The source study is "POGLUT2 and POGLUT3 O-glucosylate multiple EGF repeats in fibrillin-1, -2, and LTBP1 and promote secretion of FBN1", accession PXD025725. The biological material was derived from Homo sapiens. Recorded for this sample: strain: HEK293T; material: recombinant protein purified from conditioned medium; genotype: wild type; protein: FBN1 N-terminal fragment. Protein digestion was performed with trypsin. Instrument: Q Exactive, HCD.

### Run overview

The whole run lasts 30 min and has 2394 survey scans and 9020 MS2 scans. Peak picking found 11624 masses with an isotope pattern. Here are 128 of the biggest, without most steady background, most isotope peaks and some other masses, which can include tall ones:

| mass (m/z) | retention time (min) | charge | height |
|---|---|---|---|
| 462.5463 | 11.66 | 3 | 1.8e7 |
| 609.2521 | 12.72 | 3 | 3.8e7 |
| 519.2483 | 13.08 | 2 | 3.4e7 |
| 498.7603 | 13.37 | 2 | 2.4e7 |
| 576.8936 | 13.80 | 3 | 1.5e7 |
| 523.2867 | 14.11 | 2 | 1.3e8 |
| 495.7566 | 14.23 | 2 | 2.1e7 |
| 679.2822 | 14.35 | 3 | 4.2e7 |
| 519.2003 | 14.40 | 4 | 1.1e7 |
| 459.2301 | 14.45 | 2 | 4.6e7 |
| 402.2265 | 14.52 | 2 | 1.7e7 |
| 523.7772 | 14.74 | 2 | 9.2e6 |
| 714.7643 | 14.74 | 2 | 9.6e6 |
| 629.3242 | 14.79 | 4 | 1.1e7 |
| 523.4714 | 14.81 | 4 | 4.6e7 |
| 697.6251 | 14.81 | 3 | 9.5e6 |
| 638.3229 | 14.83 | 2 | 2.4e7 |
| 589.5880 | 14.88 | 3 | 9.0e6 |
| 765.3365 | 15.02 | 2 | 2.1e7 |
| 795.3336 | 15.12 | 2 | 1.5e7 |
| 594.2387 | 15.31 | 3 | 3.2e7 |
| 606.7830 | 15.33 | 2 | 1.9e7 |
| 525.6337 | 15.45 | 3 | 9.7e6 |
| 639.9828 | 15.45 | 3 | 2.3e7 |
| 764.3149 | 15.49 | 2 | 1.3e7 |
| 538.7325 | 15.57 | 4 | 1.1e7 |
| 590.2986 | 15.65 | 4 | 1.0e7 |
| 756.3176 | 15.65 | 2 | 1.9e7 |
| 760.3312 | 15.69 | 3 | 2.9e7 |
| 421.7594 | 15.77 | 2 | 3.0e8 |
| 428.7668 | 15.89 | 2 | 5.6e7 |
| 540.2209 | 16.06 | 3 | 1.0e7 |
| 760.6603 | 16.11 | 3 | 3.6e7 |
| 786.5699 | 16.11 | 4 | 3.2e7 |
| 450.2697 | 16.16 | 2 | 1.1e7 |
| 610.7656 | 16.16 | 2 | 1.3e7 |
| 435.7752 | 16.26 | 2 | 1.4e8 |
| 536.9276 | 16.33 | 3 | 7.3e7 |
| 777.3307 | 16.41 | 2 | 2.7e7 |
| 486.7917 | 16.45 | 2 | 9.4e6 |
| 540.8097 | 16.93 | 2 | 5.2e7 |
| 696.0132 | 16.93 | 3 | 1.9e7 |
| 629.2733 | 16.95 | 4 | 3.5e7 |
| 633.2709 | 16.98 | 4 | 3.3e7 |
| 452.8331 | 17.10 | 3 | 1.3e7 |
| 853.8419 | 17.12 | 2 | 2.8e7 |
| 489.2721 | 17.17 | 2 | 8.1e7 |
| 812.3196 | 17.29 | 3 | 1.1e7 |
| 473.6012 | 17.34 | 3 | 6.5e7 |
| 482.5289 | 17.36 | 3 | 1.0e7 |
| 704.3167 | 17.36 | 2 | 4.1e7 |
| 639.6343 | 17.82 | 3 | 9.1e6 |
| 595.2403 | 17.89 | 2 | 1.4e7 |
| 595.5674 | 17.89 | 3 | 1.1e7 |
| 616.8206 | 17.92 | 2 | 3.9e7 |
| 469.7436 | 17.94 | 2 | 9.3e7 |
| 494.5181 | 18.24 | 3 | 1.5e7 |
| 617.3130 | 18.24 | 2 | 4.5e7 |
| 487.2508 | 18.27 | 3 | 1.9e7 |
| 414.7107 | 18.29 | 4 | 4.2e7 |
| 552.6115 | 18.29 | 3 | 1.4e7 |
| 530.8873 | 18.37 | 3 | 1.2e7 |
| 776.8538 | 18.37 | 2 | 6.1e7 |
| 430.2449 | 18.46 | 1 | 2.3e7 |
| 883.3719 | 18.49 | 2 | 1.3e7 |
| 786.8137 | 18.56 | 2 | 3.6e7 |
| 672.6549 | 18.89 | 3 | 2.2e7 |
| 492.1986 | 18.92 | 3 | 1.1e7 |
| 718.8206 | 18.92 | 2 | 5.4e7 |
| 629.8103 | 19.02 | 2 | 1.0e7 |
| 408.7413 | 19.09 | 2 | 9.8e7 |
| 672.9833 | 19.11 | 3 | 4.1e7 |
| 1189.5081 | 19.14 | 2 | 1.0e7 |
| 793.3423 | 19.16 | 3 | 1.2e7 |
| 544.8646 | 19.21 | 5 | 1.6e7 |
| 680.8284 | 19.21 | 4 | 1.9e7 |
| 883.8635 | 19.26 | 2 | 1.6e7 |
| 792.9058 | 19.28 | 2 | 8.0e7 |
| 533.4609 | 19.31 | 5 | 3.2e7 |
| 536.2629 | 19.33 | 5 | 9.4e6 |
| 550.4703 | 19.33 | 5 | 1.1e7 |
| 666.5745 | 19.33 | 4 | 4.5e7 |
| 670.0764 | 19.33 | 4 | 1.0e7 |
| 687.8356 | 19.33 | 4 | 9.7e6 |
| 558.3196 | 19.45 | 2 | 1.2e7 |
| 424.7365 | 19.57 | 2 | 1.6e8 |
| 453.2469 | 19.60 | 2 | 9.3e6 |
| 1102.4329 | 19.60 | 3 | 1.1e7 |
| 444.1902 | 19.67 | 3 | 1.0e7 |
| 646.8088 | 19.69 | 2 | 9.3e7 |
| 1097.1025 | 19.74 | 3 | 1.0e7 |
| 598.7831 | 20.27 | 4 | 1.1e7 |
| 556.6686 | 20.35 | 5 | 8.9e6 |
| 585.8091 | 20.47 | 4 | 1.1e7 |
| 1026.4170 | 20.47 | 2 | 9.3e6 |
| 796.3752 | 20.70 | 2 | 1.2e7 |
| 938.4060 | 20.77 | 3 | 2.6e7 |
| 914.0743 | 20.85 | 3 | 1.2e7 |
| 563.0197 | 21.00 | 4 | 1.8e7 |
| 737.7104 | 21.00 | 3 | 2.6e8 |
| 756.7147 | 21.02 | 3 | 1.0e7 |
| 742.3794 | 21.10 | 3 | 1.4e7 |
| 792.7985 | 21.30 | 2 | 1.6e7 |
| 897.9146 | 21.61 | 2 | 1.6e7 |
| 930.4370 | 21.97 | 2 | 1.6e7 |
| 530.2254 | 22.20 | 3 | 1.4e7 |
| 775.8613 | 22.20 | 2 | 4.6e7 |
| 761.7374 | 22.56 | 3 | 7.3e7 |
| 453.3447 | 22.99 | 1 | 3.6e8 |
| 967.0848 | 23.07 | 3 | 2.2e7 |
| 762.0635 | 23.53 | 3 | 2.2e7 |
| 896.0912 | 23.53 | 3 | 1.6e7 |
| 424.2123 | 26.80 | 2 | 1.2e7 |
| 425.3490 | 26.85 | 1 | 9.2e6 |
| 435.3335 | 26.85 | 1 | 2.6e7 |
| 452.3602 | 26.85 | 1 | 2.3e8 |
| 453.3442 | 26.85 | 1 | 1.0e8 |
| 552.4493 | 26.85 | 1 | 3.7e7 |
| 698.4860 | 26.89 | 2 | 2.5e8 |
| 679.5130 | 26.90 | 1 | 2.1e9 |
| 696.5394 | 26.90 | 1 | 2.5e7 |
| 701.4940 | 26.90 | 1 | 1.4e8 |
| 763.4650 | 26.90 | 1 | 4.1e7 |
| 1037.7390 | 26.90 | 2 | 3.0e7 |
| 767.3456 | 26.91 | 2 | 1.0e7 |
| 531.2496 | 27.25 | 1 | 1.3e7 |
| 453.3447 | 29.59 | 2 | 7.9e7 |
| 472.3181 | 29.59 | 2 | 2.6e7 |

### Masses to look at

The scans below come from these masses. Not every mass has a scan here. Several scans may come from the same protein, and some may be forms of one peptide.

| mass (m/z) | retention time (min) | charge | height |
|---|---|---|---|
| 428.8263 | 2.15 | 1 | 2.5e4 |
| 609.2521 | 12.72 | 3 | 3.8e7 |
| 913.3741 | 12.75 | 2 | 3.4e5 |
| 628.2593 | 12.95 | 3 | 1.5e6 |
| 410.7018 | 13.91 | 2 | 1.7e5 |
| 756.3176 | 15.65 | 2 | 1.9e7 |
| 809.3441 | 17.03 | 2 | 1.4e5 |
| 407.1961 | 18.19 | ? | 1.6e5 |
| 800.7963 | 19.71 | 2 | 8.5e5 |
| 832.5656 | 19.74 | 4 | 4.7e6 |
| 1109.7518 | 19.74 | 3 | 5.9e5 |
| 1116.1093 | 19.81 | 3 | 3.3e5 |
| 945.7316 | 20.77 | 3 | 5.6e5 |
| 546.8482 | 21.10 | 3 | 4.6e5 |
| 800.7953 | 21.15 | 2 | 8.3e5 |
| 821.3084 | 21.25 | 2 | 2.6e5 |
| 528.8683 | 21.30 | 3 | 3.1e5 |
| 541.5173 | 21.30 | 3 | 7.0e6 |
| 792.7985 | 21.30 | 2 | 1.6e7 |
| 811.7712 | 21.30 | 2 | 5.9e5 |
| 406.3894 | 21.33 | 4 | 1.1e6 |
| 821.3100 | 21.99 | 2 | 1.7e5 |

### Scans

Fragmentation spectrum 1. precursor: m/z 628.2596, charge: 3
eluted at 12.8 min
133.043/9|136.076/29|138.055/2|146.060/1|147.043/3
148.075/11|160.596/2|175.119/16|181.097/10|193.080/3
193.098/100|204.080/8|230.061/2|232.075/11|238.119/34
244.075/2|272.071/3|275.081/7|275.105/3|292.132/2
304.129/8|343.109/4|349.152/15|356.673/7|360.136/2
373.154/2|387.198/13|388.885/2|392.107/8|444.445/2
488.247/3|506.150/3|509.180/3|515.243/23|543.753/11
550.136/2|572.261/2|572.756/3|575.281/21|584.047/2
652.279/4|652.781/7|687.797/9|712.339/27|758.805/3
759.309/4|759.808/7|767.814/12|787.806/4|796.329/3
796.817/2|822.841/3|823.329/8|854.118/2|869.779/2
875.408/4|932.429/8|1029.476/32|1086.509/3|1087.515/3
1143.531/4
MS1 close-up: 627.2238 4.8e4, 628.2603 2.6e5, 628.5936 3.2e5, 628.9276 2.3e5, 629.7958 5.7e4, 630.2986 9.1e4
Marked peaks: none
Call: unknown

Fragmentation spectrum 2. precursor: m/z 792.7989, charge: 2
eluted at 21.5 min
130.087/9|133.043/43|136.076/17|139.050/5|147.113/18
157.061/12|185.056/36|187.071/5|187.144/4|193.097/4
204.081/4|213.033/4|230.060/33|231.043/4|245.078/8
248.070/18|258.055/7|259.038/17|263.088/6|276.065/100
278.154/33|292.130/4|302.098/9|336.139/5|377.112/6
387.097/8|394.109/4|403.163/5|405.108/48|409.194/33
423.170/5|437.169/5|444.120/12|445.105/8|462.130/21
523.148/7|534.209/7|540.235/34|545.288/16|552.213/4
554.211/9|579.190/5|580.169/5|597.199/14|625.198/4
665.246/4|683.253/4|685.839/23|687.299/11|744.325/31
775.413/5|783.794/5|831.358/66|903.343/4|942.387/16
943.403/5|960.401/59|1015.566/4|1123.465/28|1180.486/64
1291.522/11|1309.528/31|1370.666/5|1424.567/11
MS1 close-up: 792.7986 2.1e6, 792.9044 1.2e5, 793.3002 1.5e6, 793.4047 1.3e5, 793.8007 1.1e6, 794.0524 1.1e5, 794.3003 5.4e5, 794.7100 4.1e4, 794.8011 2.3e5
Marked peaks: 147.113 = y(1)+; 278.154 = y(2)+; 409.194 = y(3)+; 540.235 = y(4)+; 687.299 = y(5)+; 744.325 = y(6)+; 831.358 = y(7)+; 960.401 = y(8)+; 1123.465 = y(9)+; 1180.486 = y(10)+; 1309.528 = y(11)+; 1424.567 = y(12)+; 276.065 = b(2)+; 405.108 = b(3)+; 462.130 = b(4)+; 625.198 = b(5)+; 130.087 = y(1)-NH3+; 942.387 = y(8)-H2O+; 1291.522 = y(11)-H2O+; 258.055 = b(2)-H2O+; 387.097 = b(3)-H2O+; 444.120 = b(4)-H2O+; 133.043 = a(1)+; 248.070 = a(2)+; 377.112 = a(3)+; 597.199 = a(5)+; 783.794 = precursor-H2O++; 187.071 = int(EG); 245.078 = int(DE); 263.088 = int(MM); 292.130 = int(SGF); 302.098 = int(DEG); 336.139 = int(GFM); 423.170 = int(SGFM); 437.169 = int(GYES); 136.076 = imm. Y
Call: C[Carbamidomethyl]DEGYESGFMMMK
Certainty: 0.99
Other candidates: none found
Protein: Fibrillin-1 (FBN1, P35555)

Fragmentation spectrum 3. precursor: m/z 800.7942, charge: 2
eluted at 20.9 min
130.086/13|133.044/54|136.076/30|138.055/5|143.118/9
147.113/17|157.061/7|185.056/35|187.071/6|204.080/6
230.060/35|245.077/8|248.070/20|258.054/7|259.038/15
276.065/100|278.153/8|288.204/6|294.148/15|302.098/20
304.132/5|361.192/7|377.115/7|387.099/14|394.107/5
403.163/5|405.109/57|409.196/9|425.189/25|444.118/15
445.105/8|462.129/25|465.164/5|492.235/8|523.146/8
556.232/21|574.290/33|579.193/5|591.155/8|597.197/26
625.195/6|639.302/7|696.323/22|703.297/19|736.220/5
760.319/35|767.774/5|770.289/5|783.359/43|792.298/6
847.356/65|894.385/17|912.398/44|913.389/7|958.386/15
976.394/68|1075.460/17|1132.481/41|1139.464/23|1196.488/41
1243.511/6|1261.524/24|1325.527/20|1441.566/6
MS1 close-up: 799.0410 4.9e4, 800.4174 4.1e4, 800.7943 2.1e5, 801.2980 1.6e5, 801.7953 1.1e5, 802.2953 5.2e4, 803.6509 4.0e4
Relative to scan 2, the neutral mass is about 15.99 Da heavier. Shared peaks include scan 2's b(2)+, b(3)+, b(4)+, b(5)+ and y(1)+. Shifted by that mass: that scan's y(2)+ to 294.148, y(3)+ to 425.189, y(4)+ to 556.232, y(5)+ to 703.297, y(6)+ to 760.319.
Marked peaks: 147.113 = y(1)+; 294.148 = y(2)+; 425.189 = y(3)+; 556.232 = y(4)+; 703.297 = y(5)+; 760.319 = y(6)+; 847.356 = y(7)+; 976.394 = y(8)+; 1139.464 = y(9)+; 1196.488 = y(10)+; 1325.527 = y(11)+; 276.065 = b(2)+; 405.109 = b(3)+; 462.129 = b(4)+; 625.195 = b(5)+; 130.086 = y(1)-NH3+; 361.192 = y(3)-CH4SO+; 492.235 = y(4)-CH4SO+; 639.302 = y(5)-CH4SO+; 696.323 = y(6)-CH4SO+; 783.359 = y(7)-CH4SO+; 912.398 = y(8)-CH4SO+; 958.386 = y(8)-H2O+; 1075.460 = y(9)-CH4SO+; 1132.481 = y(10)-CH4SO+; 1261.524 = y(11)-CH4SO+; 258.054 = b(2)-H2O+; 387.099 = b(3)-H2O+; 444.118 = b(4)-H2O+; 736.220 = b(6)-H2O+; 133.044 = a(1)+; 248.070 = a(2)+; 377.115 = a(3)+; 597.197 = a(5)+; 187.071 = int(EG); 245.077 = int(DE); 302.098 = int(DEG); 465.164 = int(DEGY); 136.076 = imm. Y
Call: C[Carbamidomethyl]DEGYESGFMMM[Oxidation]K
Certainty: 0.55
Other candidates: C[Carbamidomethyl]DEGYESGFMM[Oxidation]MK [0.30]; C[Carbamidomethyl]DEGYESGFM[Oxidation]MMK [0.10]
The doubt is over which residue is modified.
Protein: Fibrillin-1 (FBN1, P35555)

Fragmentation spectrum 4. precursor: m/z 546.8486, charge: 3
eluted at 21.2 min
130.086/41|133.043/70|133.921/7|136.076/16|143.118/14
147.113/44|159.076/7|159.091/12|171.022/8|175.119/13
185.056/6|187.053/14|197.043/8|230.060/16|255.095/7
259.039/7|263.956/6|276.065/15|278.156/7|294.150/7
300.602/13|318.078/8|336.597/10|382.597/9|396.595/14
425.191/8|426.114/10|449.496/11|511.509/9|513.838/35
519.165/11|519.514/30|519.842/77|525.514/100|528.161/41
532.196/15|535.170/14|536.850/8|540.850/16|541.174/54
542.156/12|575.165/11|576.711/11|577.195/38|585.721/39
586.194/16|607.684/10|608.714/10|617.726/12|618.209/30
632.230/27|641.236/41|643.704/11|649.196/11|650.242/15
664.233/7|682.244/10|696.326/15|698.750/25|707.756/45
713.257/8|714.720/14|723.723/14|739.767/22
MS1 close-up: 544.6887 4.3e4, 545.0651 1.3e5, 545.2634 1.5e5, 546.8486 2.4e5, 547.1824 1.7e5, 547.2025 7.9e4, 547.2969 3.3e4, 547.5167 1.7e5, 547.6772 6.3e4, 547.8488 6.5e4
Marked peaks: 147.113 = y(1)+; 294.150 = y(2)+; 425.191 = y(3)+; 617.726 = y(10)++; 682.244 = y(11)++; 739.767 = y(12)++; 276.065 = b(2)+; 130.086 = y(1)-NH3+; 696.326 = y(6)-CH4SO+; 585.721 = y(10)-CH4SO++; 608.714 = y(10)-H2O++; 650.242 = y(11)-CH4SO++; 707.756 = y(12)-CH4SO++; 133.043 = a(1)+; 540.850 = precursor-H2O+++; 541.174 = precursor-NH3+++; 136.076 = imm. Y
Call: C[Carbamidomethyl]DEGYESGFMMM[Oxidation]K and a potassium ion in place of a proton (+37.956 Da), position not fixed by the fragments
Certainty: 0.45
Other candidates: C[Carbamidomethyl]DEGYESGFMM[Oxidation]MK plus a potassium ion in place of a proton (+37.956 Da), site not determined [0.40]
The doubt is over which residue is modified.
Protein: Fibrillin-1 (FBN1, P35555)

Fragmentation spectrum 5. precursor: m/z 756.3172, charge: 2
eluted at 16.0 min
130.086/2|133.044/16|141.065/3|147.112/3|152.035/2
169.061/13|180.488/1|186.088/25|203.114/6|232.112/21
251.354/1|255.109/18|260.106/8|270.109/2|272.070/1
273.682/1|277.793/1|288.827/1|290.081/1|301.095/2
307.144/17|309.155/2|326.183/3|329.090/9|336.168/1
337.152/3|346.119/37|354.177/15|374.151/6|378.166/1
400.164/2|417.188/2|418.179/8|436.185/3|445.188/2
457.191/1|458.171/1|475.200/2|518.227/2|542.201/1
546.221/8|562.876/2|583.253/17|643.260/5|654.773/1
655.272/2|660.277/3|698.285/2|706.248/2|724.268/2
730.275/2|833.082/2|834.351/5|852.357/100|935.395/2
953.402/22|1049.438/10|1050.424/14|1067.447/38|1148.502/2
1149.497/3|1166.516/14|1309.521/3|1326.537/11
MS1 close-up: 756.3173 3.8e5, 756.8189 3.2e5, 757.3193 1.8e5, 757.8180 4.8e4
Marked peaks: 147.112 = y(1)+; 307.144 = y(2)+; 436.185 = y(3)+; 583.253 = y(4)+; 698.285 = y(5)+; 852.357 = y(7)+; 953.402 = y(8)+; 1067.447 = y(9)+; 1166.516 = y(10)+; 1326.537 = y(11)+; 186.088 = b(2)+; 346.119 = b(3)+; 445.188 = b(4)+; 660.277 = b(6)+; 130.086 = y(1)-NH3+; 418.179 = y(3)-H2O+; 834.351 = y(7)-H2O+; 935.395 = y(8)-H2O+; 1049.438 = y(9)-H2O+; 1050.424 = y(9)-NH3+; 1148.502 = y(10)-H2O+; 1149.497 = y(10)-NH3+; 1309.521 = y(11)-NH3+; 654.773 = y(11)-H2O++; 655.272 = y(11)-NH3++; 169.061 = b(2)-NH3+; 329.090 = b(3)-NH3+; 542.201 = b(5)-NH3+; 643.260 = b(6)-NH3+; 232.112 = int(C[Carbamidomethyl]V-CO); 260.106 = int(C[Carbamidomethyl]V); 270.109 = int(PGD); 272.070 = int(EC[Carbamidomethyl]-H2O); 290.081 = int(EC[Carbamidomethyl]); 374.151 = int(C[Carbamidomethyl]VN); 475.200 = int(C[Carbamidomethyl]VNT); 546.221 = int(PGDFE); 706.248 = int(PGDFEC[Carbamidomethyl]); 133.044 = imm. C(cam)
Call: GQC[Carbamidomethyl]VNTPGDFEC[Carbamidomethyl]K
Certainty: 0.99
Other candidates: none found
Protein: Fibrillin-1 (FBN1, P35555)

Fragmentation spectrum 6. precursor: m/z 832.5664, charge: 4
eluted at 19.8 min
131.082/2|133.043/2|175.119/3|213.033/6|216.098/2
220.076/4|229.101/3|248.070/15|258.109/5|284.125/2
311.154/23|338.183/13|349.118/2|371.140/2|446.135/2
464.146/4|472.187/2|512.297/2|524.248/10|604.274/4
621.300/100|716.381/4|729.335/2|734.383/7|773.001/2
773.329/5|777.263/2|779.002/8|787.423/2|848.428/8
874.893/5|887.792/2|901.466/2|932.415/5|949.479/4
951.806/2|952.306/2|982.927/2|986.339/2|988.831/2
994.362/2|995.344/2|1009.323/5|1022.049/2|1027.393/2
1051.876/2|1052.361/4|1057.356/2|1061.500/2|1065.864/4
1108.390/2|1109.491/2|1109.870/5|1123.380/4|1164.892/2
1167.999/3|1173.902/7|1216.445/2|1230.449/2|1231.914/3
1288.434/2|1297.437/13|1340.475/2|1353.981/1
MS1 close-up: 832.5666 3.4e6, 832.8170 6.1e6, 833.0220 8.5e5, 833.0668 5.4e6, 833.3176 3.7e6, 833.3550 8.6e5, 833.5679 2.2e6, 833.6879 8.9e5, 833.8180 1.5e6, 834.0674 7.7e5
Marked peaks: 175.119 = y(1)+; 338.183 = y(2)+; 524.248 = y(4)+; 621.300 = y(5)+; 311.154 = y(5)++; 734.383 = y(6)+; 848.428 = y(7)+; 949.479 = y(8)+; 248.070 = b(2)+; 349.118 = b(3)+; 464.146 = b(4)+; 604.274 = y(5)-NH3+; 446.135 = b(4)-H2O+; 220.076 = a(2)+; 216.098 = int(TN); 284.125 = int(PGE); 133.043 = imm. C(cam)
Call: SC[Carbamidomethyl]TDIDEC[Carbamidomethyl]EDNPNIC[Carbamidomethyl]DGGQC[Carbamidomethyl]TNIPGEYR plus a calcium ion in place of two protons (+37.947 Da), site not determined
Certainty: 0.40
Other candidates: none found
Protein: Fibrillin-1 (FBN1, P35555), if the peptide is right

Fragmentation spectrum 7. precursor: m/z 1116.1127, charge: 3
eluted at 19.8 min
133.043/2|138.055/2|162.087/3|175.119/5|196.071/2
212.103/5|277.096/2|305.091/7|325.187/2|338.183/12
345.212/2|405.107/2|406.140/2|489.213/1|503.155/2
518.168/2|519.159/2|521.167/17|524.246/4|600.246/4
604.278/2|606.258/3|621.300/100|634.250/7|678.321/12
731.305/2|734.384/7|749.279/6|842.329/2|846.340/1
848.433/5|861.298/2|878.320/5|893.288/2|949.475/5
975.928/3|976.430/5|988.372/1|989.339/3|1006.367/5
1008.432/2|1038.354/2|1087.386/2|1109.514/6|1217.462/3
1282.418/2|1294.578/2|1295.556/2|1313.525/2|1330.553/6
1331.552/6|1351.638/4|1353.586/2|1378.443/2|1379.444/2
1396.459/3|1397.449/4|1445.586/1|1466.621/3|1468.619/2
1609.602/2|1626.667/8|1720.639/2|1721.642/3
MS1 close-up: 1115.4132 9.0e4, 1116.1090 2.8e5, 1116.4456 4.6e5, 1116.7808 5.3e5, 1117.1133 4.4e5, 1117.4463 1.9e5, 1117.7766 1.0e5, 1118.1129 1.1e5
Marked peaks: 175.119 = y(1)+; 338.183 = y(2)+; 524.246 = y(4)+; 621.300 = y(5)+; 734.384 = y(6)+; 848.433 = y(7)+; 949.475 = y(8)+; 1109.514 = y(9)+; 1294.578 = y(11)+; 1466.621 = y(13)+; 1626.667 = y(14)+; 975.928 = y(17)++; 305.091 = b(2)+; 406.140 = b(3)+; 521.167 = b(4)+; 634.250 = b(5)+; 749.279 = b(6)+; 878.320 = b(7)+; 1038.354 = b(8)+; 1282.418 = b(10)+; 1396.459 = b(11)+; 1720.639 = b(14)+; 604.278 = y(5)-NH3+; 503.155 = b(4)-H2O+; 1378.443 = b(11)-H2O+; 1379.444 = b(11)-NH3+; 277.096 = a(2)+; 606.258 = a(5)+; 212.103 = int(NP); 325.187 = int(PNI); 405.107 = int(DEC[Carbamidomethyl]); 489.213 = int(C[Carbamidomethyl]TNI); 600.246 = int(PNIC[Carbamidomethyl]D); 133.043 = imm. C(cam); 976.430 = y(17)++ iso1; 1721.642 = b(14)+ iso1
Call: [Carbamidomethyl]-SC[Carbamidomethyl]TDIDEC[Carbamidomethyl]EDNPNIC[Carbamidomethyl]DGGQC[Carbamidomethyl]TNIPGEYR
Certainty: 0.85
Other candidates: none found
Protein: Fibrillin-1 (FBN1, P35555)

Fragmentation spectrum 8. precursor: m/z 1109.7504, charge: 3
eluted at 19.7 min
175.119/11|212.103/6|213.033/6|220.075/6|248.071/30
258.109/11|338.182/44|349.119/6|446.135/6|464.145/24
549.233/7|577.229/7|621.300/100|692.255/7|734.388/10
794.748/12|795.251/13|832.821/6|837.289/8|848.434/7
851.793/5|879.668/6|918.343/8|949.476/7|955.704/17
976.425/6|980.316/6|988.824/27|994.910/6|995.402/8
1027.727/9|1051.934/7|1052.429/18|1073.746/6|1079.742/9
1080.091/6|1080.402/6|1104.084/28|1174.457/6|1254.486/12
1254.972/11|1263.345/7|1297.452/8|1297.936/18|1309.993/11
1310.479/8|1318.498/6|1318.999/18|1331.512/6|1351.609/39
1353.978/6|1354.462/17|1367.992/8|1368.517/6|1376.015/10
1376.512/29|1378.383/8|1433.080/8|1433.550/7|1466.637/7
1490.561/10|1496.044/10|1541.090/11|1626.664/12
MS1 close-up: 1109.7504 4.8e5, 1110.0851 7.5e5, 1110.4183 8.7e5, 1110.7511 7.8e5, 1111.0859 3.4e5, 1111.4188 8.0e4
Against scan 7, this peptide measures about 19.09 Da lighter. The peaks in common include that scan's y(1)+, y(2)+, y(5)+, y(6)+, y(7)+, y(8)+, y(13)+ and y(14)+. Moved by the same mass: scan 7's b(10)+ to 1263.345.
Marked peaks: 175.119 = y(1)+; 338.182 = y(2)+; 621.300 = y(5)+; 734.388 = y(6)+; 848.434 = y(7)+; 949.476 = y(8)+; 1351.609 = y(12)+; 1466.637 = y(13)+; 1626.664 = y(14)+; 1318.498 = y(22)++; 1376.015 = y(23)++; 248.071 = b(2)+; 349.119 = b(3)+; 464.145 = b(4)+; 577.229 = b(5)+; 692.255 = b(6)+; 1263.345 = b(10)+; 1309.993 = y(22)-NH3++; 446.135 = b(4)-H2O+; 220.075 = a(2)+; 549.233 = a(5)+; 1104.084 = precursor-NH3+++; 212.103 = int(NP); 1376.512 = y(23)++ iso1
Call: SC[Carbamidomethyl]TDIDEC[Carbamidomethyl]EDNPNIC[Carbamidomethyl]DGGQC[Carbamidomethyl]TNIPGEYR, carrying a calcium ion in place of two protons (+37.947 Da) at an undetermined site
Certainty: 0.90
Other candidates: none found
Protein: Fibrillin-1 (FBN1, P35555)

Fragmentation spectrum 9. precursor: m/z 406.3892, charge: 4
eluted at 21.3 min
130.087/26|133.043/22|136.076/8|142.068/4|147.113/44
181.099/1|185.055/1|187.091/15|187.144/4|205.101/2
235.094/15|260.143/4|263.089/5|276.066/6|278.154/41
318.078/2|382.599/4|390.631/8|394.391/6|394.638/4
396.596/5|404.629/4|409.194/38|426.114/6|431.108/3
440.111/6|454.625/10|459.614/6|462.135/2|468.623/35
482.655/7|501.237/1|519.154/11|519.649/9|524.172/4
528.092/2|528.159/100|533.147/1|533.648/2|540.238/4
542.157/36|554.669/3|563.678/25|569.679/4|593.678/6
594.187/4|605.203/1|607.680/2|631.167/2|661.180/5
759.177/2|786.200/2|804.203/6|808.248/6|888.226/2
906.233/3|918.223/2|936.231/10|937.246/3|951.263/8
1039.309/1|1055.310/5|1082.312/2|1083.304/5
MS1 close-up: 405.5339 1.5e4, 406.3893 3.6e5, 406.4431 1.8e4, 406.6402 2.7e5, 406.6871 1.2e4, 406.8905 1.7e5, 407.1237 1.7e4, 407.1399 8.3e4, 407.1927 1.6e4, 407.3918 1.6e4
Compared with scan 2, the neutral mass is about 37.94 Da heavier. Recurring here: that scan's b(2)+, b(4)+, y(1)+, y(2)+, y(3)+ and y(4)+.
Marked peaks: 147.113 = y(1)+; 278.154 = y(2)+; 409.194 = y(3)+; 205.101 = y(3)++; 540.238 = y(4)+; 276.066 = b(2)+; 462.135 = b(4)+; 936.231 = b(8)+; 1083.304 = b(9)+; 130.087 = y(1)-NH3+; 260.143 = y(2)-H2O+; 918.223 = b(8)-H2O+; 133.043 = a(1)+; 1055.310 = a(9)+; 136.076 = imm. Y
Call: C[Carbamidomethyl]DEGYESGFMMMK and a calcium ion in place of two protons (+37.947 Da), position not fixed by the fragments
Certainty: 0.90
Other candidates: none found
Protein: Fibrillin-1 (FBN1, P35555)

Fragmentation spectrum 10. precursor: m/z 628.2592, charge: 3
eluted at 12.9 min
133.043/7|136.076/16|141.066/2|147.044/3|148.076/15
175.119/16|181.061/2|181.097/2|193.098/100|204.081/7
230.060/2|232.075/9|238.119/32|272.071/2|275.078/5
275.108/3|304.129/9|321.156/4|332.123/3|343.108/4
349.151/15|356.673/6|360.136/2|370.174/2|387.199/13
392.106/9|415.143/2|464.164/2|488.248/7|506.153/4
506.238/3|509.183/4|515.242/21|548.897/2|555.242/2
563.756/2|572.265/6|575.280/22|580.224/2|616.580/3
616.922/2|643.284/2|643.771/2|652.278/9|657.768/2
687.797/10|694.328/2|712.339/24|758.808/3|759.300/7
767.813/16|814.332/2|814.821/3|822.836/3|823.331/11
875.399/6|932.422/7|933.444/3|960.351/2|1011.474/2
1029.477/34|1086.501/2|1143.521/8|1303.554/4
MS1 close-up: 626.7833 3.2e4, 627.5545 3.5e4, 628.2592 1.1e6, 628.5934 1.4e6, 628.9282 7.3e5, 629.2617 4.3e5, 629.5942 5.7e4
Marked peaks: 175.119 = y(1)+; 387.199 = y(3)+; 488.248 = y(4)+; 575.280 = y(5)+; 712.339 = y(6)+; 356.673 = y(6)++; 875.399 = y(7)+; 932.422 = y(8)+; 1029.477 = y(9)+; 515.242 = y(9)++; 1143.521 = y(10)+; 572.265 = y(10)++; 1303.554 = y(11)+; 652.278 = y(11)++; 687.797 = y(12)++; 767.813 = y(13)++; 349.151 = b(2)+; 509.183 = b(3)+; 580.224 = b(4)+; 370.174 = y(3)-NH3+; 694.328 = y(6)-H2O+; 1011.474 = y(9)-H2O+; 506.238 = y(9)-H2O++; 563.756 = y(10)-NH3++; 643.771 = y(11)-NH3++; 758.808 = y(13)-H2O++; 759.300 = y(13)-NH3++; 822.836 = y(14)-H2O++; 823.331 = y(14)-NH3++; 332.123 = b(2)-NH3+; 193.098 = a(1)+; 321.156 = a(2)+; 204.081 = int(C[Carbamidomethyl]A-CO); 232.075 = int(C[Carbamidomethyl]A); 360.136 = int(QC[Carbamidomethyl]A); 392.106 = int(C[Carbamidomethyl]AC[Carbamidomethyl]); 506.153 = int(C[Carbamidomethyl]AC[Carbamidomethyl]N); 643.284 = int(PGYHST); 133.043 = imm. C(cam); 136.076 = imm. Y
Call: [Carbamidomethyl]-YQC[Carbamidomethyl]AC[Carbamidomethyl]NPGYHSTPDR
Certainty: 0.60
Other candidates: none found
Protein: Fibrillin-1 (FBN1, P35555), if the peptide is right

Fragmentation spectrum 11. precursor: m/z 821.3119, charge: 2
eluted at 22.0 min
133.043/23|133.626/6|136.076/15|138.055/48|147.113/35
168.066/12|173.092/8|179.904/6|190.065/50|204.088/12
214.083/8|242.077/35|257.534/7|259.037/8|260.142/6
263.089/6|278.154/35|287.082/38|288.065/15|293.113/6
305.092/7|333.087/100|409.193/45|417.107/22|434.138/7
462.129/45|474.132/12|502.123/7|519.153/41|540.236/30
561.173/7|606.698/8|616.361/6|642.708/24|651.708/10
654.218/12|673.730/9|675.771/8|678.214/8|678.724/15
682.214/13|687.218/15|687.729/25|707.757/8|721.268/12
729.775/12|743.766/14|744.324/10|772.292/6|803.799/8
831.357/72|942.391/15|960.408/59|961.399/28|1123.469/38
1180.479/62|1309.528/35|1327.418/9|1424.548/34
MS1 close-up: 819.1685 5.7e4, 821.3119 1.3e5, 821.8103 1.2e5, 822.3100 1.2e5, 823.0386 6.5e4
Compared with scan 2, the neutral mass is about 57.03 Da heavier. Recurring here: that scan's y(4)+, y(6)+, y(7)+, y(8)+, y(9)+, y(10)+, y(11)+ and y(12)+. Moved by the same mass: scan 2's b(2)+ to 333.087, b(3)+ to 462.129, b(4)+ to 519.153, b(5)+ to 682.214.
Marked peaks: 147.113 = y(1)+; 278.154 = y(2)+; 409.193 = y(3)+; 540.236 = y(4)+; 744.324 = y(6)+; 831.357 = y(7)+; 960.408 = y(8)+; 1123.469 = y(9)+; 1180.479 = y(10)+; 1309.528 = y(11)+; 1424.548 = y(12)+; 333.087 = b(2)+; 462.129 = b(3)+; 519.153 = b(4)+; 682.214 = b(5)+; 260.142 = y(2)-H2O+; 942.391 = y(8)-H2O+; 190.065 = a(1)+; 305.092 = a(2)+; 434.138 = a(3)+; 654.218 = a(5)+; 263.089 = int(MM); 293.113 = int(YE); 133.043 = imm. C(cam); 136.076 = imm. Y
Call: [Carbamidomethyl]-C[Carbamidomethyl]DEGYESGFMMMK
Certainty: 0.90
Other candidates: none found
Protein: Fibrillin-1 (FBN1, P35555)

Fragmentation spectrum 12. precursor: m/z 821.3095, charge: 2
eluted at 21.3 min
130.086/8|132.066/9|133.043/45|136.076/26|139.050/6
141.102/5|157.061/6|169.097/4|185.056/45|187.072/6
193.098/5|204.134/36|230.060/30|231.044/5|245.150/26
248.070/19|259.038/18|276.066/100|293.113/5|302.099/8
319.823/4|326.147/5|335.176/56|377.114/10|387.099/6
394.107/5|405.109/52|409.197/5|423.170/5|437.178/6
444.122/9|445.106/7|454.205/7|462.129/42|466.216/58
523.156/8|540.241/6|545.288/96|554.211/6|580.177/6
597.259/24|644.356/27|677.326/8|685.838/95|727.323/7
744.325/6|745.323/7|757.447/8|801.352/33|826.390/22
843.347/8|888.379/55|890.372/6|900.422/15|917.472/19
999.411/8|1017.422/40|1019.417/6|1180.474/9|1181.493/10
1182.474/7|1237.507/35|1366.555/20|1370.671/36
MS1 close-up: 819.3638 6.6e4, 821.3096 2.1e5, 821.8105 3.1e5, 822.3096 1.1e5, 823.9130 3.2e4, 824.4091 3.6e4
Compared with scan 2, this peptide measures about 57.02 Da heavier. Recurring here: scan 2's b(2)+, b(3)+ and b(4)+. Moved by the same mass: that scan's y(1)+ to 204.134, y(2)+ to 335.176, y(3)+ to 466.216, y(4)+ to 597.259, y(5)+ to 744.325.
Marked peaks: 204.134 = y(1)+; 335.176 = y(2)+; 466.216 = y(3)+; 597.259 = y(4)+; 744.325 = y(5)+; 801.352 = y(6)+; 888.379 = y(7)+; 1017.422 = y(8)+; 1237.507 = y(10)+; 1366.555 = y(11)+; 276.066 = b(2)+; 405.109 = b(3)+; 462.129 = b(4)+; 999.411 = y(8)-H2O+; 387.099 = b(3)-H2O+; 444.122 = b(4)-H2O+; 133.043 = a(1)+; 248.070 = a(2)+; 377.114 = a(3)+; 187.072 = int(EG); 293.113 = int(YE); 302.099 = int(DEG); 423.170 = int(SGFM); 136.076 = imm. Y
Call: C[Carbamidomethyl]DEGYESGFMMMK[Carbamidomethyl]
Certainty: 0.65
Other candidates: C[Carbamidomethyl]DEGYESGFMMM[Carbamidomethyl]K [0.10]
The doubt is over which residue is modified.
Protein: Fibrillin-1 (FBN1, P35555), if the peptide is right

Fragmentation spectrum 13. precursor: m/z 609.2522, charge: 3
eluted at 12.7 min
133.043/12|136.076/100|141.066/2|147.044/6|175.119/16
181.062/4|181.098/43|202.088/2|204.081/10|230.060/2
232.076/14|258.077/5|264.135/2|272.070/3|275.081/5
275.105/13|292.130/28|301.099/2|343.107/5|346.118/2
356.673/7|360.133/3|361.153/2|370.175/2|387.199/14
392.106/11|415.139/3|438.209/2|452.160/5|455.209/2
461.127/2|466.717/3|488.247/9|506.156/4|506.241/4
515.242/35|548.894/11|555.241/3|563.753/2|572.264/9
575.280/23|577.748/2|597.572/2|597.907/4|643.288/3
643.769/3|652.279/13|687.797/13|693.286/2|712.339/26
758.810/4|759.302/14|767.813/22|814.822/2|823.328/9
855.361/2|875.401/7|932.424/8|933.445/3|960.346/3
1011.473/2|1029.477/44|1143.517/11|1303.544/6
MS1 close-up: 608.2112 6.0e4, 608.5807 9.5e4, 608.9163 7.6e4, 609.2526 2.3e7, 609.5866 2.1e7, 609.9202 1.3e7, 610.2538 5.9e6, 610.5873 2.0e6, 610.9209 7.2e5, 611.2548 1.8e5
Marked peaks: 175.119 = y(1)+; 387.199 = y(3)+; 488.247 = y(4)+; 575.280 = y(5)+; 712.339 = y(6)+; 356.673 = y(6)++; 875.401 = y(7)+; 438.209 = y(7)++; 932.424 = y(8)+; 466.717 = y(8)++; 1029.477 = y(9)+; 515.242 = y(9)++; 1143.517 = y(10)+; 572.264 = y(10)++; 1303.544 = y(11)+; 652.279 = y(11)++; 687.797 = y(12)++; 767.813 = y(13)++; 292.130 = b(2)+; 452.160 = b(3)+; 370.175 = y(3)-NH3+; 1011.473 = y(9)-H2O+; 506.241 = y(9)-H2O++; 563.753 = y(10)-NH3++; 643.769 = y(11)-NH3++; 758.810 = y(13)-H2O++; 759.302 = y(13)-NH3++; 823.328 = y(14)-NH3++; 275.105 = b(2)-NH3+; 264.135 = a(2)+; 204.081 = int(C[Carbamidomethyl]A-CO); 232.076 = int(C[Carbamidomethyl]A); 275.081 = int(C[Carbamidomethyl]N); 346.118 = int(AC[Carbamidomethyl]N); 360.133 = int(QC[Carbamidomethyl]A); 392.106 = int(C[Carbamidomethyl]AC[Carbamidomethyl]); 643.288 = int(PGYHST); 133.043 = imm. C(cam); 136.076 = imm. Y
Call: YQC[Carbamidomethyl]AC[Carbamidomethyl]NPGYHSTPDR
Certainty: 0.99
Other candidates: none found
Protein: Fibrillin-1 (FBN1, P35555)

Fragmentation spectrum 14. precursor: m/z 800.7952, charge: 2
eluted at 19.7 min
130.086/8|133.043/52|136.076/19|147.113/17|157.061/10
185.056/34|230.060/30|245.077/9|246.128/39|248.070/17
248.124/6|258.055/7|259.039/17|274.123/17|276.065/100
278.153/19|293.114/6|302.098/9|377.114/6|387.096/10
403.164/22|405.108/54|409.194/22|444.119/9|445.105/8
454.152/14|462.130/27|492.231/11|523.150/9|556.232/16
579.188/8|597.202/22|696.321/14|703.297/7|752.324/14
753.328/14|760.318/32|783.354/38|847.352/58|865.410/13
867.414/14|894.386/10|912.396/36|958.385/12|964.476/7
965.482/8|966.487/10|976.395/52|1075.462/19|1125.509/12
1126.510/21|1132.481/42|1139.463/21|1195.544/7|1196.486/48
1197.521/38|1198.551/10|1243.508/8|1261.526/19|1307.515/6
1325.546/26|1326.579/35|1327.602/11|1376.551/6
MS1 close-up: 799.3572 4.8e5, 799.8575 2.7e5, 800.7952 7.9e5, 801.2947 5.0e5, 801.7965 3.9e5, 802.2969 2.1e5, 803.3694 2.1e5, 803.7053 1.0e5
Compared with scan 2, the neutral mass is about 15.99 Da heavier. Recurring here: scan 2's b(2)+, b(3)+, b(4)+, y(1)+, y(2)+ and y(3)+. Shifted by that mass: that scan's y(4)+ to 556.232, y(5)+ to 703.297, y(6)+ to 760.318, y(7)+ to 847.352, y(8)+ to 976.395.
Marked peaks: 147.113 = y(1)+; 278.153 = y(2)+; 409.194 = y(3)+; 556.232 = y(4)+; 703.297 = y(5)+; 760.318 = y(6)+; 847.352 = y(7)+; 976.395 = y(8)+; 1139.463 = y(9)+; 1196.486 = y(10)+; 276.065 = b(2)+; 405.108 = b(3)+; 462.130 = b(4)+; 130.086 = y(1)-NH3+; 492.231 = y(4)-CH4SO+; 696.321 = y(6)-CH4SO+; 783.354 = y(7)-CH4SO+; 912.396 = y(8)-CH4SO+; 958.385 = y(8)-H2O+; 1075.462 = y(9)-CH4SO+; 1132.481 = y(10)-CH4SO+; 1261.526 = y(11)-CH4SO+; 1307.515 = y(11)-H2O+; 1376.551 = y(12)-CH4SO+; 258.055 = b(2)-H2O+; 387.096 = b(3)-H2O+; 444.119 = b(4)-H2O+; 133.043 = a(1)+; 248.070 = a(2)+; 377.114 = a(3)+; 245.077 = int(DE); 293.114 = int(YE); 302.098 = int(DEG); 136.076 = imm. Y
Call: C[Carbamidomethyl]DEGYESGFM[Oxidation]MMK
Certainty: 0.95
Other candidates: none found
Protein: Fibrillin-1 (FBN1, P35555)

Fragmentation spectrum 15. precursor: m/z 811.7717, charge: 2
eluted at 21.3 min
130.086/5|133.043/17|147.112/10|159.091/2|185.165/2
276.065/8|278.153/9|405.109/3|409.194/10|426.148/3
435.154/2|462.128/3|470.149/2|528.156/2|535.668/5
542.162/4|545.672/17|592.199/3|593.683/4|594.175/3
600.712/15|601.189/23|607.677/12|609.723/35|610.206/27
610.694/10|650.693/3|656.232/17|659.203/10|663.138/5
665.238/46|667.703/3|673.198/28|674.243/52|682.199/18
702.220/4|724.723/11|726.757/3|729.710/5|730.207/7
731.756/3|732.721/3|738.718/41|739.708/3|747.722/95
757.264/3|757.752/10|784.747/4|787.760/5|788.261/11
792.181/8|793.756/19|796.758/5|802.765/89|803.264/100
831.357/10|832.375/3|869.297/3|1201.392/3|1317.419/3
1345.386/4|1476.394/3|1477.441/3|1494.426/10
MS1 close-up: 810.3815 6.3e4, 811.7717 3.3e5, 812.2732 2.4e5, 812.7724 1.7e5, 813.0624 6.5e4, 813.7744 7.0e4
The same neutral mass as scan 9, in a different charge state and at about the same time. Shared peaks include scan 9's b(2)+, b(4)+, y(1)+, y(2)+ and y(3)+.
Marked peaks: 147.112 = y(1)+; 278.153 = y(2)+; 409.194 = y(3)+; 831.357 = y(7)+; 609.723 = y(10)++; 674.243 = y(11)++; 731.756 = y(12)++; 276.065 = b(2)+; 405.109 = b(3)+; 462.128 = b(4)+; 792.181 = b(6)+; 1345.386 = b(11)+; 130.086 = y(1)-NH3+; 1201.392 = y(10)-NH3+; 600.712 = y(10)-H2O++; 665.238 = y(11)-H2O++; 133.043 = a(1)+; 802.765 = precursor-H2O++; 803.264 = precursor-NH3++
Call: C[Carbamidomethyl]DEGYESGFMMMK with a calcium ion in place of two protons (+37.947 Da); the site is not settled
Certainty: 0.90
Other candidates: none found
Protein: Fibrillin-1 (FBN1, P35555)

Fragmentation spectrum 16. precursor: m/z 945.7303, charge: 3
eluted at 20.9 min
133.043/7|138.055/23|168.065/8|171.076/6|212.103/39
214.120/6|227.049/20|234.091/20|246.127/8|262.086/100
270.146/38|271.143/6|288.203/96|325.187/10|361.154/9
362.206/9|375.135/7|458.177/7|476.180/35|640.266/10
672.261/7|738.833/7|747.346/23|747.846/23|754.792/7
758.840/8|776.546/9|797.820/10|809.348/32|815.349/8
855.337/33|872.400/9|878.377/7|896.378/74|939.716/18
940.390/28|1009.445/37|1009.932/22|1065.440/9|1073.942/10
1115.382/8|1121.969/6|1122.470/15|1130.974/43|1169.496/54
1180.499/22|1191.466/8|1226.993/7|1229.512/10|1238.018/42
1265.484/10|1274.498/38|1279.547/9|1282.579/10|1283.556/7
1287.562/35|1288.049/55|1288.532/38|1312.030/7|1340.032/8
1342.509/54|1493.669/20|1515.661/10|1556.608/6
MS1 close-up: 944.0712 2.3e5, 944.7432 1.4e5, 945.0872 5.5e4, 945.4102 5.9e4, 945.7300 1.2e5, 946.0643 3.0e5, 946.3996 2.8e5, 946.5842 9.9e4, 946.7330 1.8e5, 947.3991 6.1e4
Marked peaks: 362.206 = y(3)+; 246.127 = y(4)++; 809.348 = y(7)+; 896.378 = y(8)+; 1009.445 = y(9)+; 1169.496 = y(10)+; 1282.579 = y(11)+; 1493.669 = y(13)+; 747.346 = y(13)++; 1073.942 = y(18)++; 1130.974 = y(19)++; 1180.499 = y(20)++; 1238.018 = y(21)++; 1287.562 = y(22)++; 262.086 = b(2)+; 361.154 = b(3)+; 476.180 = b(4)+; 1115.382 = b(9)+; 1342.509 = b(11)+; 878.377 = y(8)-H2O+; 738.833 = y(13)-NH3++; 1065.440 = y(18)-NH3++; 1121.969 = y(19)-H2O++; 1122.470 = y(19)-NH3++; 1229.512 = y(21)-NH3++; 458.177 = b(4)-H2O+; 672.261 = b(6)-NH3+; 234.091 = a(2)+; 939.716 = precursor-H2O+++; 212.103 = int(NP); 214.120 = int(VN); 325.187 = int(LNP); 375.135 = int(C[Carbamidomethyl]VD); 133.043 = imm. C(cam); 747.846 = y(13)++ iso1
Call: TC[Carbamidomethyl]VDVNEC[Carbamidomethyl]DLNPNIC[Carbamidomethyl]LSGTC[Carbamidomethyl]ENTK plus a sodium ion in place of a proton (+21.982 Da), site not determined
Certainty: 0.90
Other candidates: none found
Protein: Fibrillin-1 (FBN1, P35555)

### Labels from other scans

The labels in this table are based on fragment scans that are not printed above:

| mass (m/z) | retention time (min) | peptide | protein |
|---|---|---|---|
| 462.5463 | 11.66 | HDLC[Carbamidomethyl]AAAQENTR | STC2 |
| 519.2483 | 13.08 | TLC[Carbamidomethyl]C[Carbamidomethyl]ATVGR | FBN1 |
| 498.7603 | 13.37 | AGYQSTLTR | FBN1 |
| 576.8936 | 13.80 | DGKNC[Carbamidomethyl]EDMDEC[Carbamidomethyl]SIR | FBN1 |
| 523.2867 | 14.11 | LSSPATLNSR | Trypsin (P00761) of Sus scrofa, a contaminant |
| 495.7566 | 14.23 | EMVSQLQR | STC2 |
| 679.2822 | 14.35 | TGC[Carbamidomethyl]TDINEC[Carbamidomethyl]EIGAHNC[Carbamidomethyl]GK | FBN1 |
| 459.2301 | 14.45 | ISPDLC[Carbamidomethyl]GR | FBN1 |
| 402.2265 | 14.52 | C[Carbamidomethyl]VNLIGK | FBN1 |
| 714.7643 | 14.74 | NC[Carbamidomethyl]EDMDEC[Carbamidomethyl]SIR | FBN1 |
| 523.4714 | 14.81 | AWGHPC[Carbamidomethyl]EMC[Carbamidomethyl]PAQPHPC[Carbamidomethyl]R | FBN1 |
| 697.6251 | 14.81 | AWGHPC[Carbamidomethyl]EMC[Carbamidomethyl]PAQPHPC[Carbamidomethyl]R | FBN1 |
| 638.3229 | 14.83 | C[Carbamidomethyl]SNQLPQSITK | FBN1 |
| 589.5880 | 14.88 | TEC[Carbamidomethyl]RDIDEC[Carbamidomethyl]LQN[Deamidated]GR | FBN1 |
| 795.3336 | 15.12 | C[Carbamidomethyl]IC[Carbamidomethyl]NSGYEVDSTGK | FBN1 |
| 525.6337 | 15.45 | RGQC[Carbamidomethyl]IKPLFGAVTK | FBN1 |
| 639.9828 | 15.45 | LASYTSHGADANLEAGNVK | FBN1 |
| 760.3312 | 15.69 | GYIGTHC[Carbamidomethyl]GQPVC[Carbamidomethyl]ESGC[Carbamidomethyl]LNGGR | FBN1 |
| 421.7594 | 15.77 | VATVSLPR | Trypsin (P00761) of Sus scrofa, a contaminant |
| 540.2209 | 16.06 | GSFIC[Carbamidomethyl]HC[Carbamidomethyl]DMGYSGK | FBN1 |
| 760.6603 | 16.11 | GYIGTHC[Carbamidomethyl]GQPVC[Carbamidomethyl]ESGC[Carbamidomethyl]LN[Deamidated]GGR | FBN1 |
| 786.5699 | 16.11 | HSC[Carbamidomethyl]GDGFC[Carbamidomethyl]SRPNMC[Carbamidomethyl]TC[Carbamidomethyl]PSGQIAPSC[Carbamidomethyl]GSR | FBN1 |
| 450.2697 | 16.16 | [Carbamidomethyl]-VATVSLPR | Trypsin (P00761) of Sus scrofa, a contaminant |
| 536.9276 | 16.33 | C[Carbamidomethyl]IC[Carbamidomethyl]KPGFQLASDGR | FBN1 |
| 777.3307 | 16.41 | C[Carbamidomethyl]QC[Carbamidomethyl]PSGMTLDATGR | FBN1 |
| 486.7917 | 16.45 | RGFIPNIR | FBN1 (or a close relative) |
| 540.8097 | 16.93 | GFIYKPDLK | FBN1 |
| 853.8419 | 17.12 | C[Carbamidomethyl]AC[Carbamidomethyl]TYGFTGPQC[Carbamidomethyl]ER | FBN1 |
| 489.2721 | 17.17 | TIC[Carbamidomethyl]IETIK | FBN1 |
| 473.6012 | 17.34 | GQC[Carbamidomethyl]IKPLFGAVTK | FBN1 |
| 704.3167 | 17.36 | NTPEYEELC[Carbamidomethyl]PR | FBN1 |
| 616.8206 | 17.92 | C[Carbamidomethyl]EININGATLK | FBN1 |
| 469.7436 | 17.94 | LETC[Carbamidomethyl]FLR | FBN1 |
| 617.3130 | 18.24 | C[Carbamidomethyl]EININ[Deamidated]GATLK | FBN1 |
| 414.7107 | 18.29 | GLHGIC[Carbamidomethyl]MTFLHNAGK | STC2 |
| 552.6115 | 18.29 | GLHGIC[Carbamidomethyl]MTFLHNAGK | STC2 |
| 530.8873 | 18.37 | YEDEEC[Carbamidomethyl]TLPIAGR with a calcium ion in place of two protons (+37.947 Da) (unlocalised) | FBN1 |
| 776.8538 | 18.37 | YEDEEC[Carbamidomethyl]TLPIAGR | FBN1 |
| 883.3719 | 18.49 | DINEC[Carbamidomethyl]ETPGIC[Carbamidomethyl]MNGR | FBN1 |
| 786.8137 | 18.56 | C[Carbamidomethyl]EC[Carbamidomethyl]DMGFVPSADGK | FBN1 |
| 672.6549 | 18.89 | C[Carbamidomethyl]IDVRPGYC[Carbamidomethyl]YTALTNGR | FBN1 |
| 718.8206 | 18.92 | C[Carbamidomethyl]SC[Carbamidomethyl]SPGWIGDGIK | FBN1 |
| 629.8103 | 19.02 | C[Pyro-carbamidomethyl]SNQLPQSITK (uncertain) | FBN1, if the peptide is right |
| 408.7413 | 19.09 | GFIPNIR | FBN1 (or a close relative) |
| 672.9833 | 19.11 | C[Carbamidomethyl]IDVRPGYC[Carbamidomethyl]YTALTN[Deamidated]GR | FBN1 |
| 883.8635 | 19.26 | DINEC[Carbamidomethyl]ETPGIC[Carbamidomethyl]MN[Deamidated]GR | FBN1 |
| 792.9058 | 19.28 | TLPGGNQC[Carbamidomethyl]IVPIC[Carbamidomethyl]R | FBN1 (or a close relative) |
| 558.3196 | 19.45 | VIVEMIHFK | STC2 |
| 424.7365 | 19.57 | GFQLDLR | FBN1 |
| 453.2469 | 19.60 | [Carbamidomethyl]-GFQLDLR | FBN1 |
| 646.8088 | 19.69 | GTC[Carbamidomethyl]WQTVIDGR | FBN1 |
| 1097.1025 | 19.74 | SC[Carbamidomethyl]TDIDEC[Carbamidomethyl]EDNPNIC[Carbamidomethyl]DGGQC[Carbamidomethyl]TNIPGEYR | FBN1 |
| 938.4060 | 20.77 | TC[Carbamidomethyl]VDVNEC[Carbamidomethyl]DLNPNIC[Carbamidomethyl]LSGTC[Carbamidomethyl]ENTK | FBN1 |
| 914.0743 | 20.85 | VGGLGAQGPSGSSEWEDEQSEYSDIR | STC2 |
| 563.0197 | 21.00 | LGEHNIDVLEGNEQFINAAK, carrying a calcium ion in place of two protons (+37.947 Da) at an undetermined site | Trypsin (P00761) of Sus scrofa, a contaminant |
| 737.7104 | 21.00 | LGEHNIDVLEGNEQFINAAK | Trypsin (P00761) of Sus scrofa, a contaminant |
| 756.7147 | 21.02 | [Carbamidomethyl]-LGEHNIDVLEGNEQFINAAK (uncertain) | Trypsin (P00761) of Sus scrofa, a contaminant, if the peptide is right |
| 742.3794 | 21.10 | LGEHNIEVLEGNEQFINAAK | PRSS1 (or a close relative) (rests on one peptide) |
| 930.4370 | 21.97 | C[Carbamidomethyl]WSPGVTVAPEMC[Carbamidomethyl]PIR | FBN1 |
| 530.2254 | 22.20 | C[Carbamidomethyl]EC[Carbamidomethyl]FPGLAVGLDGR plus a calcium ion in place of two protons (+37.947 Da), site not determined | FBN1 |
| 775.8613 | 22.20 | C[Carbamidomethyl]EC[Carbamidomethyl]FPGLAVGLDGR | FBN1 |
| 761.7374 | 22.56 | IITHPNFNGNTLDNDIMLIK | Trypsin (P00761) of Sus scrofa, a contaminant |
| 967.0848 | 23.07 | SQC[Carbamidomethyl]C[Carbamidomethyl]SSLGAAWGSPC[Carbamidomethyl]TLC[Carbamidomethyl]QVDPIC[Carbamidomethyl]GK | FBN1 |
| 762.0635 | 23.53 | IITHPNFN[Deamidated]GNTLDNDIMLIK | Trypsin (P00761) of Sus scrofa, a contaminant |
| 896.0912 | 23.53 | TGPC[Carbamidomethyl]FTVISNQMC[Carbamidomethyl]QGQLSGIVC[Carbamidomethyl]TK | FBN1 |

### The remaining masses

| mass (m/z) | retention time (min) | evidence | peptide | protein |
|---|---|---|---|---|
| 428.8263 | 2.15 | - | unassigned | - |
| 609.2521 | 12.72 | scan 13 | YQC[Carbamidomethyl]AC[Carbamidomethyl]NPGYHSTPDR | FBN1 |
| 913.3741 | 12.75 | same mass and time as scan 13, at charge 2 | YQC[Carbamidomethyl]AC[Carbamidomethyl]NPGYHSTPDR | FBN1 |
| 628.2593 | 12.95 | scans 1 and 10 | [Carbamidomethyl]-YQC[Carbamidomethyl]AC[Carbamidomethyl]NPGYHSTPDR (uncertain) | FBN1, if the peptide is right |
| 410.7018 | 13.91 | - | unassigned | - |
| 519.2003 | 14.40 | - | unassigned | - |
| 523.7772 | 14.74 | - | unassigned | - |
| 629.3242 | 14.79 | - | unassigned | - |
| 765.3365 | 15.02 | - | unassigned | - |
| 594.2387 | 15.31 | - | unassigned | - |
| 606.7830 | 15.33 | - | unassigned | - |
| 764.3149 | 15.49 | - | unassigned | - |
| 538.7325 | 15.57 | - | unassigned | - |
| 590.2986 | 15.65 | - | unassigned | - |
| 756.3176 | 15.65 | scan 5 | GQC[Carbamidomethyl]VNTPGDFEC[Carbamidomethyl]K | FBN1 |
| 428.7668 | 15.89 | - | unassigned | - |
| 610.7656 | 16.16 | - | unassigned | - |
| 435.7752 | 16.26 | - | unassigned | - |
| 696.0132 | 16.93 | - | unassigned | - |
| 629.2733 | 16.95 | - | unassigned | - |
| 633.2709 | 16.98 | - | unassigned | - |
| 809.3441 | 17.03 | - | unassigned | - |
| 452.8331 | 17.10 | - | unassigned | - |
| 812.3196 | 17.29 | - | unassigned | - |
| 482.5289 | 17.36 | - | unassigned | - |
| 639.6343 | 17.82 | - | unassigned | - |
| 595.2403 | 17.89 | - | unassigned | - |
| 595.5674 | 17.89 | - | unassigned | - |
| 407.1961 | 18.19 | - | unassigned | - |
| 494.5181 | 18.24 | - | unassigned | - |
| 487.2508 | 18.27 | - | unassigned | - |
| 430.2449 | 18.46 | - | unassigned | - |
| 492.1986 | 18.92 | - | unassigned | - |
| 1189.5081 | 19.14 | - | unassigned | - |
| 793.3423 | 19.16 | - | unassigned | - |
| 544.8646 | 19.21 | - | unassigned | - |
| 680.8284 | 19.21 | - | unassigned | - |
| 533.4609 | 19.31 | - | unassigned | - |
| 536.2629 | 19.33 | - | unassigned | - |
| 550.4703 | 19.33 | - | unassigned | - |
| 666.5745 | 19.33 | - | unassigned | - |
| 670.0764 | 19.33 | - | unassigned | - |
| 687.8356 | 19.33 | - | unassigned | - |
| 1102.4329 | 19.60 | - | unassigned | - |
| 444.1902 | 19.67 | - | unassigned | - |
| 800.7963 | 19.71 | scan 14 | C[Carbamidomethyl]DEGYESGFM[Oxidation]MMK | FBN1 |
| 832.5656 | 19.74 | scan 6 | SC[Carbamidomethyl]TDIDEC[Carbamidomethyl]EDNPNIC[Carbamidomethyl]DGGQC[Carbamidomethyl]TNIPGEYR and a calcium ion in place of two protons (+37.947 Da), position not fixed by the fragments (only a guess) | FBN1, if the peptide is right |
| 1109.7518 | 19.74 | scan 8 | SC[Carbamidomethyl]TDIDEC[Carbamidomethyl]EDNPNIC[Carbamidomethyl]DGGQC[Carbamidomethyl]TNIPGEYR plus a calcium ion in place of two protons (+37.947 Da), site not determined | FBN1 |
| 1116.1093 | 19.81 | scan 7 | [Carbamidomethyl]-SC[Carbamidomethyl]TDIDEC[Carbamidomethyl]EDNPNIC[Carbamidomethyl]DGGQC[Carbamidomethyl]TNIPGEYR | FBN1 |
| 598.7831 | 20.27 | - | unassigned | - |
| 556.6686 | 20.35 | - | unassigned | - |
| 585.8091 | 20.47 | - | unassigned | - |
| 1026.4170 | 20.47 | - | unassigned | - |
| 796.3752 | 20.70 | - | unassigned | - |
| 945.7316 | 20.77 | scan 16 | TC[Carbamidomethyl]VDVNEC[Carbamidomethyl]DLNPNIC[Carbamidomethyl]LSGTC[Carbamidomethyl]ENTK + a sodium ion in place of a proton (+21.982 Da) (site open) | FBN1 |
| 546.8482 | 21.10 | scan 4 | C[Carbamidomethyl]DEGYESGFMMM[Oxidation]K and a potassium ion in place of a proton (+37.956 Da), position not fixed by the fragments (site uncertain) | FBN1 |
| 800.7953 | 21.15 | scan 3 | C[Carbamidomethyl]DEGYESGFMMM[Oxidation]K (site uncertain) | FBN1 |
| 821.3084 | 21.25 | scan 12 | C[Carbamidomethyl]DEGYESGFMMMK[Carbamidomethyl] (uncertain) | FBN1, if the peptide is right |
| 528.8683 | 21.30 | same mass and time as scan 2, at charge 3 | C[Carbamidomethyl]DEGYESGFMMMK | FBN1 |
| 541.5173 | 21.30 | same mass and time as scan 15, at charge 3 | C[Carbamidomethyl]DEGYESGFMMMK and a calcium ion in place of two protons (+37.947 Da), position not fixed by the fragments | FBN1 |
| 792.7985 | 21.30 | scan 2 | C[Carbamidomethyl]DEGYESGFMMMK | FBN1 |
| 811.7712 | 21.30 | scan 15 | C[Carbamidomethyl]DEGYESGFMMMK, carrying a calcium ion in place of two protons (+37.947 Da) at an undetermined site | FBN1 |
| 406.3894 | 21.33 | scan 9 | C[Carbamidomethyl]DEGYESGFMMMK with a calcium ion in place of two protons (+37.947 Da) (unlocalised) | FBN1 |
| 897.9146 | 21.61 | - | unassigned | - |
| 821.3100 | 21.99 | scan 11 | [Carbamidomethyl]-C[Carbamidomethyl]DEGYESGFMMMK | FBN1 |
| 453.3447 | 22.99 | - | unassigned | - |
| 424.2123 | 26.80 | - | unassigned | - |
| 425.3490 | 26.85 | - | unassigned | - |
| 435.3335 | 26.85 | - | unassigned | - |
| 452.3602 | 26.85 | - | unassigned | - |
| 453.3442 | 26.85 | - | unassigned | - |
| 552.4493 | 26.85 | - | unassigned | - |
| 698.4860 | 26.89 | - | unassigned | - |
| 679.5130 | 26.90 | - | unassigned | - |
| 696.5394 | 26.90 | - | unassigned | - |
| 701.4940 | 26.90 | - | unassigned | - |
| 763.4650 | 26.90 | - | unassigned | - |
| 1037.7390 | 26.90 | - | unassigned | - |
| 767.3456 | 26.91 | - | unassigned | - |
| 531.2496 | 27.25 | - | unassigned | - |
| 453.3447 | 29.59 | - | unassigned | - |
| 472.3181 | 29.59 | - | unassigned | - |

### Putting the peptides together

- Scans 2, 3, 4, 5, 7, 8, 9, 11, 13, 14, 15 and 16: 5 peptides of Fibrillin-1 (FBN1, P35555). These scans cover residues 1084-1109, 1178-1192, 1235-1262 and 1277-1300 of its 2871 residues. Scans 6, 10 and 12 may belong here too.